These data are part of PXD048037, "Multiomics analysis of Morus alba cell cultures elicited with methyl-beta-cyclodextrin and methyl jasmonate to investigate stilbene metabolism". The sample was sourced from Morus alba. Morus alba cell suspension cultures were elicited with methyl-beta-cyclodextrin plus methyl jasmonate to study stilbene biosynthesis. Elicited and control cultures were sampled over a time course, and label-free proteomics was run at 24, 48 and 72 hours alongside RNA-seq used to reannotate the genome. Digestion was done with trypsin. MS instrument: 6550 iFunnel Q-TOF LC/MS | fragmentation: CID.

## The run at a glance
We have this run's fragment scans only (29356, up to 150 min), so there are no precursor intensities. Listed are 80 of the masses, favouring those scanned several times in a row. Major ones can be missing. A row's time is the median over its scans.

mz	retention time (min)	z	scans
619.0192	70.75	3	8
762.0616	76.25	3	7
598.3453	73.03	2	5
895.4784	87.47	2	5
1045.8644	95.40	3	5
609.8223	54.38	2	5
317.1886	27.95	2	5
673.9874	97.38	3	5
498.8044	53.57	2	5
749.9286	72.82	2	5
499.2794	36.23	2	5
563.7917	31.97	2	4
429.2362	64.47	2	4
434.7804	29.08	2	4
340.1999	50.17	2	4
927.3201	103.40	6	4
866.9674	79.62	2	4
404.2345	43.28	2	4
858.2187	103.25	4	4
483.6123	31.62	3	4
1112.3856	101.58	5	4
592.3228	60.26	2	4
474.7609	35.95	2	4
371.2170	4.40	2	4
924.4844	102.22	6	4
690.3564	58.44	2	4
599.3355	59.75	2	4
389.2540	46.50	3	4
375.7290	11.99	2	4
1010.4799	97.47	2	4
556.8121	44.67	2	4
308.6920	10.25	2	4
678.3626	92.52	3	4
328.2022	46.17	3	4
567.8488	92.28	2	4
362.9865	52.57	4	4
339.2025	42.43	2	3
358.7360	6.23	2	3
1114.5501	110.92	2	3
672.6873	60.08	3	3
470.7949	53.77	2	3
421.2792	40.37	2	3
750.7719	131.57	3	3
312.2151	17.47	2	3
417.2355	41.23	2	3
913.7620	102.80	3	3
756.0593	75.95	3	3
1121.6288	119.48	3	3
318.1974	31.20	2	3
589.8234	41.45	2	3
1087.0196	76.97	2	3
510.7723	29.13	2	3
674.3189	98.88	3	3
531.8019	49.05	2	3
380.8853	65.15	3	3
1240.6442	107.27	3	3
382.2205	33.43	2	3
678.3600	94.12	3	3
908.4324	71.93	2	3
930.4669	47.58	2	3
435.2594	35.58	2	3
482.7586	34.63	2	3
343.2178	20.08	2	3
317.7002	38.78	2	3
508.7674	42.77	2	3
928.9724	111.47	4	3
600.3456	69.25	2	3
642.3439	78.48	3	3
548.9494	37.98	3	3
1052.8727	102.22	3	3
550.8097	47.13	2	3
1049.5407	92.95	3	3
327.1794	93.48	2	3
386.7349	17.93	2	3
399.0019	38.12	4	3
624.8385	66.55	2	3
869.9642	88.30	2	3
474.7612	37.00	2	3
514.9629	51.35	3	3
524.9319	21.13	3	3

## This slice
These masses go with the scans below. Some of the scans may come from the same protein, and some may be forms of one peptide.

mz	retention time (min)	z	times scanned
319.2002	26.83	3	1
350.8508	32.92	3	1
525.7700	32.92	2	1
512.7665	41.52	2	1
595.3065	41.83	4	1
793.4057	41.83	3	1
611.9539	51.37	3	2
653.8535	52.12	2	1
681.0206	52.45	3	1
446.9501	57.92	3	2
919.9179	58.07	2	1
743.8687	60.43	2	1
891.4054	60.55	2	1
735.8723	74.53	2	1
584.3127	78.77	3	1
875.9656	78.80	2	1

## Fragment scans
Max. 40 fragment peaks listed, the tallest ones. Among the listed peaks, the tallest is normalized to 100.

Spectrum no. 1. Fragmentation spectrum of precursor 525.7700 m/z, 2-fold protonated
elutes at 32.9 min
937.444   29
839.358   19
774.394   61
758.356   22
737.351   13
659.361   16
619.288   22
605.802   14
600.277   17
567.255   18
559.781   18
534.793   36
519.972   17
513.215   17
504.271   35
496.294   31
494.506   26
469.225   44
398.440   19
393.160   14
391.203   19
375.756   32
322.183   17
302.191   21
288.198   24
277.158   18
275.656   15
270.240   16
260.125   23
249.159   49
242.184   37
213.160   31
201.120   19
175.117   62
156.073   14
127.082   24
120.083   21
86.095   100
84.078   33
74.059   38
Ion assignments:
* 175.117 = y1 +R
* 288.198 = y2 +I
* 496.294 = y4 +AH
* 659.361 = y5 +Y
* 774.394 = y6 +D
* 937.444 = y7 +Y
* 469.225 = y7(2+)
* 277.158 = b2 +LY
* 249.159 = a2
* 322.183 = int AHI
* 86.095 = imm(L/I)
Proposed sequence: LYDYAHIR - 99%
From: Serine hydroxymethyltransferase (L484_025550, W9RZN3, Morus notabilis)

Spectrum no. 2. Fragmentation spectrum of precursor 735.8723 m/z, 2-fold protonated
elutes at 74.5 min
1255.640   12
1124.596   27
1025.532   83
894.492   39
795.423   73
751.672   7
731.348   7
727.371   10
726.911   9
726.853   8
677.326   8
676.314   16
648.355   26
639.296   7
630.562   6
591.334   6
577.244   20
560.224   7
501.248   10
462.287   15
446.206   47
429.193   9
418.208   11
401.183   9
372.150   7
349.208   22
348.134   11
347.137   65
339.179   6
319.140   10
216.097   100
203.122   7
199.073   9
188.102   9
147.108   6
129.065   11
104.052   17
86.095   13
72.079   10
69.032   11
Ion assignments:
* 349.208 = y3 +TTK
* 462.287 = y4 +I
* 591.334 = y5 +E
* 648.355 = y6 +G
* 795.423 = y7 +F
* 894.492 = y8 +V
* 1025.532 = y9 +M
* 1124.596 = y10 +V
* 1255.640 = y11 +M
* 216.097 = b2 +TN
* 347.137 = b3 +M
* 446.206 = b4 +V
* 577.244 = b5 +M
* 676.314 = b6 +V
* 199.073 = b2-17
* 560.224 = b5-17
* 188.102 = a2
* 319.140 = a3
* 418.208 = a4
* 72.079 = imm(V)
* 86.095 = imm(L/I)
* 104.052 = imm(M)
Proposed sequence: TNMVMVFGEITTK - 99%
From: S-adenosylmethionine synthase (L484_025140, W9RAW2, Morus notabilis)

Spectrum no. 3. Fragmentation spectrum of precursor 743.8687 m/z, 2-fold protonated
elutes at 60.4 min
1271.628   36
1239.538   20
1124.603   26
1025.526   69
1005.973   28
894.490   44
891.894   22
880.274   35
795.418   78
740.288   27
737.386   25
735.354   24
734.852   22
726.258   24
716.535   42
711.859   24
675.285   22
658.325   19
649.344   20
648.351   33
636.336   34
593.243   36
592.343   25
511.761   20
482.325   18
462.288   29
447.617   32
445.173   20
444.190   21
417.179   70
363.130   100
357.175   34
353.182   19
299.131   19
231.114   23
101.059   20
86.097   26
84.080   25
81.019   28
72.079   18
Against scan 2, this peptide measures about 15.99 Da heavier. Shared peaks include scan 2's y4, y6, y7, y8, y9 and y10. Shifted by that mass: scan 2's b3 to 363.130, b5 to 593.243, y11 to 1271.628.
Ion assignments:
* 462.288 = y4
* 648.351 = y6 +GE
* 795.418 = y7 +F
* 894.490 = y8 +V
* 1025.526 = y9 +M
* 1124.603 = y10 +V
* 1271.628 = y11 +M[Oxidation]
* 363.130 = b3 +TNM[Oxidation]
* 593.243 = b5 +VM
* 299.131 = b3-64
* 444.190 = b4-18
* 445.173 = b4-17
* 675.285 = b6-17
* 711.859 = p-64(2+)
* 734.852 = p-18(2+)
* 735.354 = p-17(2+)
* 231.114 = int VM
* 72.079 = imm(V)
* 84.080 = imm(K-17)
* 86.097 = imm(L/I)
Proposed sequence: TNM[Oxidation]VMVFGEITTK - 99%
From: S-adenosylmethionine synthase (L484_025140, W9RAW2, Morus notabilis)

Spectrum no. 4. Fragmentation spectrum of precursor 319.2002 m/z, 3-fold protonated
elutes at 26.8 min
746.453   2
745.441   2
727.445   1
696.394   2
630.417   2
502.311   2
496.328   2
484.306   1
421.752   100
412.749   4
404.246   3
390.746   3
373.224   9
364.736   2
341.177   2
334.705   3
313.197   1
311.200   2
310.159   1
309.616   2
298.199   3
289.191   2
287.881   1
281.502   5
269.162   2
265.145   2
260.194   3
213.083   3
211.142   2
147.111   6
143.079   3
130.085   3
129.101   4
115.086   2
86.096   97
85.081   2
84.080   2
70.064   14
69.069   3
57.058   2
Ion assignments:
* 147.111 = y1 +K
* 260.194 = y2 +L
* 502.311 = y4 +EI
* 630.417 = y5 +K
* 745.441 = y6 +D
* 373.224 = y6(2+)
* 421.752 = y7(2+) +P
* 281.502 = y7(3+)
* 211.142 = b2 +IP
* 696.394 = b6
* 129.101 = y1-18
* 130.085 = y1-17
* 484.306 = y4-18
* 727.445 = y6-18
* 412.749 = y7-18(2+)
* 313.197 = p-18(3+)
* 341.177 = int PDK
* 70.064 = imm(P)
* 84.080 = imm(K-17)
* 86.096 = imm(L/I)
Proposed sequence: IPDKEILK - 99%
From: S-adenosylmethionine synthase (L484_025140, W9RAW2, Morus notabilis)

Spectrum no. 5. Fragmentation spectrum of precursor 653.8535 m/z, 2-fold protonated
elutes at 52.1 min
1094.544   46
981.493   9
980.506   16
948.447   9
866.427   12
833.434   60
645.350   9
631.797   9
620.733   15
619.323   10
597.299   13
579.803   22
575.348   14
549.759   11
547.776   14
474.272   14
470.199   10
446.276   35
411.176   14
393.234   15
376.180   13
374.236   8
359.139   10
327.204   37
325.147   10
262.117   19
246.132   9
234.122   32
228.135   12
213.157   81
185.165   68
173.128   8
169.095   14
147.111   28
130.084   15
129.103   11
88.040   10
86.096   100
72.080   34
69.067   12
Ion assignments:
* 147.111 = y1 +K
* 374.236 = y3 +NL
* 833.434 = y8
* 980.506 = y9 +F
* 1094.544 = y10 +N
* 547.776 = y10(2+)
* 213.157 = b2 +IV
* 327.204 = b3 +N
* 474.272 = b4 +F
* 129.103 = y1-18
* 185.165 = a2
* 446.276 = a4
* 645.350 = p-17(2+)
* 228.135 = int NL
* 234.122 = int NF-28
* 262.117 = int NF
* 72.080 = imm(V)
* 86.096 = imm(L/I)
* 88.040 = imm(D)
Proposed sequence: IVNFGSDTVNLK - 90%
From: non-reducing end alpha-L-arabinofuranosidase (L484_027934, W9SI03, Morus notabilis)

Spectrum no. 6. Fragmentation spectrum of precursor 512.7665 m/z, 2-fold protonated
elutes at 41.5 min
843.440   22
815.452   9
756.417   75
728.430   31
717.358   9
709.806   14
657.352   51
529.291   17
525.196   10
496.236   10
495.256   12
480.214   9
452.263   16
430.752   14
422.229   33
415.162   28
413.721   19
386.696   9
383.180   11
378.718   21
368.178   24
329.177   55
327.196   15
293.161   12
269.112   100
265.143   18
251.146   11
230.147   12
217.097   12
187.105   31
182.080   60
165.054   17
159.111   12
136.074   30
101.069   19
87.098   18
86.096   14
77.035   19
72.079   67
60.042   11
Ion assignments:
* 182.080 = y1 +Y
* 269.112 = y2 +S
* 368.178 = y3 +V
* 496.236 = y4 +Q
* 529.291 = b4
* 657.352 = b5 +Q
* 329.177 = b5(2+)
* 756.417 = b6 +V
* 378.718 = b6(2+)
* 843.440 = b7 +S
* 422.229 = b7(2+)
* 413.721 = b7-17(2+)
* 815.452 = a7
* 72.079 = imm(V)
* 86.096 = imm(L/I)
* 101.069 = imm(Q)
* 136.074 = imm(Y)
Proposed sequence: RC[Carbamidomethyl]IVQVSY - 90%
From: S-adenosylmethionine synthase (L484_025140, W9RAW2, Morus notabilis)

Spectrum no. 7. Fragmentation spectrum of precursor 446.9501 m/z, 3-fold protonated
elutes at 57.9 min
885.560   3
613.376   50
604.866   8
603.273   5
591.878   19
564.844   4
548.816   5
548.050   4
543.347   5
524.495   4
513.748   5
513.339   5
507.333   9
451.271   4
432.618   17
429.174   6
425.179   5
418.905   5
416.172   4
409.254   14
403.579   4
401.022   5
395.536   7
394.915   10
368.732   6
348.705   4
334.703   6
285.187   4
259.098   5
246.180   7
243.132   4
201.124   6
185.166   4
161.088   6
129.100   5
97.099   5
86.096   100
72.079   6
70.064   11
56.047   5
Against scan 4, the neutral mass is about 383.25 Da heavier. Shifted by that mass, divided by the ion's charge: that scan's y4 to 885.560 (y7 here), y6(2+) to 564.844 (y9(2+) here), y7(2+) to 613.376 (y10(2+) here), y7(3+) to 409.254 (y10(3+) here).
Ion assignments:
* 246.180 = y2 +VK
* 885.560 = y7
* 507.333 = y8(2+) +K
* 564.844 = y9(2+) +D
* 613.376 = y10(2+) +P
* 409.254 = y10(3+)
* 348.705 = b6(2+)
* 129.100 = y1-18
* 513.339 = y4-17
* 604.866 = y10-17(2+)
* 243.132 = int EI
* 285.187 = int LK[Carbamyl]
* 70.064 = imm(P)
* 72.079 = imm(V)
* 86.096 = imm(L/I)
Proposed sequence: IPDKEILK[Carbamyl]IVK - 65%; IPDKEILKIVK[Carbamyl] - 20%; anything else - 15%
From: S-adenosylmethionine synthase (L484_025140, W9RAW2, Morus notabilis), if the peptide is right

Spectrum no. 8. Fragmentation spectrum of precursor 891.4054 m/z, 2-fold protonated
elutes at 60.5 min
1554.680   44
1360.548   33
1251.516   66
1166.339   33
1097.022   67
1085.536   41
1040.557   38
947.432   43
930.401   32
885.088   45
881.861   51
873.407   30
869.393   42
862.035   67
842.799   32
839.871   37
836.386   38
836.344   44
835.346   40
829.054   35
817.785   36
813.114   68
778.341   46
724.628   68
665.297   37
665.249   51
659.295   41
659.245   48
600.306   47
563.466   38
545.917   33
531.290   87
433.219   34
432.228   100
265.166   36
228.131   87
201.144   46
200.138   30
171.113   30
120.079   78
Ion assignments:
* 665.249 = y6
* 778.341 = y7 +L
* 835.346 = y8 +G
* 1251.516 = y12
* 1554.680 = y15 +GFV
* 228.131 = b2 +NI
* 432.228 = b4 +GF
* 531.290 = b5 +V
* 947.432 = b9
* 600.306 = b6-18
* 200.138 = a2
* 120.079 = imm(F)
Proposed sequence: NIGFVSDDVGLDADNCK - 75%; anything else - 25%
From: a variant or close relative of S-adenosylmethionine synthase (L484_025140, W9RAW2, Morus notabilis), if the peptide is right

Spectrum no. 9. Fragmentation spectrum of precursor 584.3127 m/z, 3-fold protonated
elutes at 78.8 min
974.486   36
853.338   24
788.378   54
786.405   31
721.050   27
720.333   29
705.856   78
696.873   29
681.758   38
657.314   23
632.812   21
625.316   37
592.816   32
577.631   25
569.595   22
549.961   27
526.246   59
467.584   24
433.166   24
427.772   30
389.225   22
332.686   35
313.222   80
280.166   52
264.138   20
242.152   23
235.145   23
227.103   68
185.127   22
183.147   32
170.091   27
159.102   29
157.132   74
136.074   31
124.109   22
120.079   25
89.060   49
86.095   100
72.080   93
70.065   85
Ion assignments:
* 526.246 = y4
* 625.316 = y5 +V
* 788.378 = y6 +Y
* 974.486 = y8 +SV
* 592.816 = y10(2+) +PL
* 705.856 = y12(2+) +PE
* 185.127 = b2 +AI
* 242.152 = b3 +G
* 157.132 = a2
* 227.103 = int PE
* 70.065 = imm(P)
* 72.080 = imm(V)
* 86.095 = imm(L/I)
* 136.074 = imm(Y)
Proposed sequence: AIGVPEPLSVYVDTYK - 99%
From: a variant or close relative of S-adenosylmethionine synthase (L484_025140, W9RAW2, Morus notabilis)

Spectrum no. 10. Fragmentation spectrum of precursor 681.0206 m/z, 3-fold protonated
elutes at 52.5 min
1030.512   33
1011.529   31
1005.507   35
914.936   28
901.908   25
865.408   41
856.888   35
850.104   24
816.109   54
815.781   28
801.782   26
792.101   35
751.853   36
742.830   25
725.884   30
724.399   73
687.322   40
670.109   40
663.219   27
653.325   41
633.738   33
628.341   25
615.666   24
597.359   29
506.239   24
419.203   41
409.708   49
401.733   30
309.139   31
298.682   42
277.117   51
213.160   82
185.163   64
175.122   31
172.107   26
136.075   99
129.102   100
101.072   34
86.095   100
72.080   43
Ion assignments:
* 506.239 = y5
* 409.708 = y8(2+) +IAQ
* 1030.512 = y10 +PD
* 687.322 = y13(2+) +QQS
* 751.853 = y14(2+) +E
* 865.408 = y16(2+) +NI
* 914.936 = y17(2+) +V
* 213.160 = b2 +VL
* 1011.529 = b9
* 309.139 = y6-17(2+)
* 742.830 = y14-18(2+)
* 856.888 = y16-17(2+)
* 185.163 = a2
* 72.080 = imm(V)
* 86.095 = imm(L/I)
Proposed sequence: VLVNIEQQSPDIAQGVHGH - 80%; anything else - 20%
From: S-adenosylmethionine synthase (L484_025140, W9RAW2, Morus notabilis), if the peptide is right

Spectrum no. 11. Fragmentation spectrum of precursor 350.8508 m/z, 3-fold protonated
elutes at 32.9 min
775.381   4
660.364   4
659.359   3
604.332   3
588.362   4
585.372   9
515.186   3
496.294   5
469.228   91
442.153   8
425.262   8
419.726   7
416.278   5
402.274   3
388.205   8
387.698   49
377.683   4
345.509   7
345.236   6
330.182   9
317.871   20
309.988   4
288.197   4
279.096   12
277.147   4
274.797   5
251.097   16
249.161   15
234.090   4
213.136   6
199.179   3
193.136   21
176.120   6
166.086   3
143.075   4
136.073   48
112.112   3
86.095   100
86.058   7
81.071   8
Same neutral mass as scan 1, at another charge and at about the same time. Shared peaks include that scan's y4, y5 and y7(2+).
Ion assignments:
* 425.262 = y3 +HIR
* 213.136 = y3(2+)
* 496.294 = y4 +A
* 659.359 = y5 +Y
* 330.182 = y5(2+)
* 387.698 = y6(2+) +D
* 469.228 = y7(2+) +Y
* 249.161 = a2
* 279.096 = int YD
* 86.095 = imm(L/I)
* 136.073 = imm(Y)
Proposed sequence: LYDYAHIR - 99%
From: Serine hydroxymethyltransferase (L484_025550, W9RZN3, Morus notabilis)

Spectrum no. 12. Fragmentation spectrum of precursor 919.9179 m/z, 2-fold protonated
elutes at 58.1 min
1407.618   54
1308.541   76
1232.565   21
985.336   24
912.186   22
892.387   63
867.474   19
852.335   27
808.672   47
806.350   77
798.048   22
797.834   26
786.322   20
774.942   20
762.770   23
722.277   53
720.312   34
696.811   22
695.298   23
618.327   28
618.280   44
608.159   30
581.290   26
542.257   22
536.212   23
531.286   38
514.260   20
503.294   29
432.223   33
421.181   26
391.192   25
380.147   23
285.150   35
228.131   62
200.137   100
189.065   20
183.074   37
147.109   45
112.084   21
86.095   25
Ion assignments:
* 421.181 = y3 +NC[Carbamidomethyl]K
* 536.212 = y4 +D
* 722.277 = y6 +DA
* 892.387 = y8 +GL
* 1308.541 = y12
* 1407.618 = y13 +V
* 806.350 = y15(2+) +GF
* 228.131 = b2 +NI
* 285.150 = b3 +G
* 432.223 = b4 +F
* 531.286 = b5 +V
* 618.327 = b6 +S
* 1232.565 = b12
* 695.298 = y13-18(2+)
* 797.834 = y15-17(2+)
* 514.260 = b5-17
* 200.137 = a2
* 503.294 = a5
* 86.095 = imm(L/I)
Proposed sequence: NIGFVSDDVGLDADNC[Carbamidomethyl]K - 99%
From: a variant or close relative of S-adenosylmethionine synthase (L484_025140, W9RAW2, Morus notabilis)

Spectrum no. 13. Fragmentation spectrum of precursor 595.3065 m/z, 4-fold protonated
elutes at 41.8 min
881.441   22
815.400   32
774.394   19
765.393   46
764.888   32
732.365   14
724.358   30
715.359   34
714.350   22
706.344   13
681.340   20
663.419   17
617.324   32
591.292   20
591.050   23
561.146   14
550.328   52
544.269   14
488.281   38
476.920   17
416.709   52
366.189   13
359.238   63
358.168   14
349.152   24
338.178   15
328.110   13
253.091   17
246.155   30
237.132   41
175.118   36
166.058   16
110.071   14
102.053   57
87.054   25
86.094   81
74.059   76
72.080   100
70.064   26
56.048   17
Ion assignments: none made
Proposed sequence: no reliable match

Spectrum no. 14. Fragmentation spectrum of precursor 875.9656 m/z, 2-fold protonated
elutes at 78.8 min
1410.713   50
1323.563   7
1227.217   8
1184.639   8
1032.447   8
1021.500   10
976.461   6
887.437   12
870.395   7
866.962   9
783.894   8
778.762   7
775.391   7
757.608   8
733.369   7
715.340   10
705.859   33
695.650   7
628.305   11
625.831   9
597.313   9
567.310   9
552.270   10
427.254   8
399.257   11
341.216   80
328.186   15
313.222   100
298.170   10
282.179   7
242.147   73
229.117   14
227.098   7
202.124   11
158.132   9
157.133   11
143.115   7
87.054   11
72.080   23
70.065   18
Ion assignments:
* 887.437 = y7
* 1184.639 = y10 +PLS
* 1410.713 = y12 +PE
* 705.859 = y12(2+)
* 783.894 = y14(2+) +GV
* 242.147 = b3 +AIG
* 341.216 = b4 +V
* 567.310 = b6 +PE
* 775.391 = y14-17(2+)
* 157.133 = a2
* 313.222 = a4
* 866.962 = p-18(2+)
* 70.065 = imm(P)
* 72.080 = imm(V)
Proposed sequence: AIGVPEPLSVYVDTYK - 35%; anything else - 65%
From: a variant or close relative of S-adenosylmethionine synthase (L484_025140, W9RAW2, Morus notabilis), if the peptide is right

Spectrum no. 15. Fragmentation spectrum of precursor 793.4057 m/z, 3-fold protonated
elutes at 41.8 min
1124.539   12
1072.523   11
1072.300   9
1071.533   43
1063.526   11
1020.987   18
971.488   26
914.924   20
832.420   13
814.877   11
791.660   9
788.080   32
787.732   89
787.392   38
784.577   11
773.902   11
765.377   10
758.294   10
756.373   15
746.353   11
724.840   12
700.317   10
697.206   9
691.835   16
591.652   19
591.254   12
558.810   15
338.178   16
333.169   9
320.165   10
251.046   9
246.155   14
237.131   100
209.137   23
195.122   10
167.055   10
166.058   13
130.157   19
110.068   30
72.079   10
Ion assignments:
* 246.155 = y2 +AR
* 832.420 = y7
* 700.317 = y12(2+)
* 814.877 = y14(2+) +TQ
* 914.924 = y16(2+) +IS
* 971.488 = y17(2+) +L
* 1071.533 = y19(2+) +TV
* 237.131 = b2 +VH
* 338.178 = b3 +T
* 558.810 = b10(2+)
* 773.902 = b14(2+)
* 110.068 = b2-18(2+)
* 765.377 = b14-17(2+)
* 209.137 = a2
* 787.392 = p-18(3+)
* 787.732 = p-17(3+)
* 72.079 = imm(V)
Proposed sequence: VHTVLISTQHDESVSNE[Methyl]EIAR - 20%; VHTVLISTQHDESVSNEE[Methyl]IAR - 20%; anything else - 60%
From: a variant or close relative of S-adenosylmethionine synthase (L484_025140, W9RAW2, Morus notabilis), if the peptide is right

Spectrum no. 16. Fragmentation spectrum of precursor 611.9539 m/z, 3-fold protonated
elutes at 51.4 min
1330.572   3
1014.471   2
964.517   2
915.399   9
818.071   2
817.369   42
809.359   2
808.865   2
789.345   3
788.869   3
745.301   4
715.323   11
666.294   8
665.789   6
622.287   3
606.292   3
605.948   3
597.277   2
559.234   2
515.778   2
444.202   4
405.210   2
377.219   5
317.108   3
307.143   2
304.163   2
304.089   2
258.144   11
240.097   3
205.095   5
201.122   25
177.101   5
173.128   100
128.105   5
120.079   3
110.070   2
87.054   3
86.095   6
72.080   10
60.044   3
Ion assignments:
* 307.143 = y2 +C[Carbamidomethyl]K
* 444.202 = y3 +H
* 559.234 = y4 +D
* 745.301 = y6 +DA
* 915.399 = y8 +GL
* 1014.471 = y9 +V
* 1330.572 = y12 +SDN
* 665.789 = y12(2+)
* 715.323 = y13(2+) +V
* 788.869 = y14(2+) +F
* 817.369 = y15(2+) +G
* 201.122 = b2 +SI
* 258.144 = b3 +G
* 405.210 = b4 +F
* 808.865 = y15-17(2+)
* 60.044 = a1
* 173.128 = a2
* 377.219 = a4
* 605.948 = p-18(3+)
* 177.101 = int GF-28
* 205.095 = int GF
* 317.108 = int SDN
* 72.080 = imm(V)
* 86.095 = imm(L/I)
* 110.070 = imm(H)
* 120.079 = imm(F)
* 666.294 = y12(2+) M+1
Proposed sequence: SIGFVSDNVGLDADHC[Carbamidomethyl]K - 99%
From: S-adenosylmethionine synthase (L484_025140, W9RAW2, Morus notabilis)

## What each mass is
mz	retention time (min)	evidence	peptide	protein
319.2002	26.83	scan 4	IPDKEILK	S-adenosylmethionine synthase (W9RAW2)
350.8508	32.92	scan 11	LYDYAHIR	Serine hydroxymethyltransferase (W9RZN3)
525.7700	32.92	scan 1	LYDYAHIR	Serine hydroxymethyltransferase (W9RZN3)
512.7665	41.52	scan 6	RC[Carbamidomethyl]IVQVSY	S-adenosylmethionine synthase (W9RAW2)
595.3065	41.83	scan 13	not assigned	-
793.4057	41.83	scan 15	VHTVLISTQHDESVSNE[Methyl]EIAR (only a guess)	a variant or close relative of S-adenosylmethionine synthase (W9RAW2), if the peptide is right
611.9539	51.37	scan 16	SIGFVSDNVGLDADHC[Carbamidomethyl]K	S-adenosylmethionine synthase (W9RAW2)
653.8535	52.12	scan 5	IVNFGSDTVNLK	non-reducing end alpha-L-arabinofuranosidase (W9SI03)
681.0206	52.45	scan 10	VLVNIEQQSPDIAQGVHGH (uncertain)	S-adenosylmethionine synthase (W9RAW2), if the peptide is right
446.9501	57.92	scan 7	IPDKEILK[Carbamyl]IVK (uncertain)	S-adenosylmethionine synthase (W9RAW2), if the peptide is right
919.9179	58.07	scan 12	NIGFVSDDVGLDADNC[Carbamidomethyl]K	a variant or close relative of S-adenosylmethionine synthase (W9RAW2)
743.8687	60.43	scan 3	TNM[Oxidation]VMVFGEITTK	S-adenosylmethionine synthase (W9RAW2)
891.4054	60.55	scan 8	NIGFVSDDVGLDADNCK (uncertain)	a variant or close relative of S-adenosylmethionine synthase (W9RAW2), if the peptide is right
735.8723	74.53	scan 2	TNMVMVFGEITTK	S-adenosylmethionine synthase (W9RAW2)
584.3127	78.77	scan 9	AIGVPEPLSVYVDTYK	a variant or close relative of S-adenosylmethionine synthase (W9RAW2)
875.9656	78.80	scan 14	AIGVPEPLSVYVDTYK (only a guess)	a variant or close relative of S-adenosylmethionine synthase (W9RAW2), if the peptide is right

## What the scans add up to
- Scans 2, 3, 4, 6, 9, 12 and 16: 6 peptides of S-adenosylmethionine synthase (L484_025140, W9RAW2, Morus notabilis) or of its close relatives. Scans 7, 8, 10, 14 and 15 may belong here too.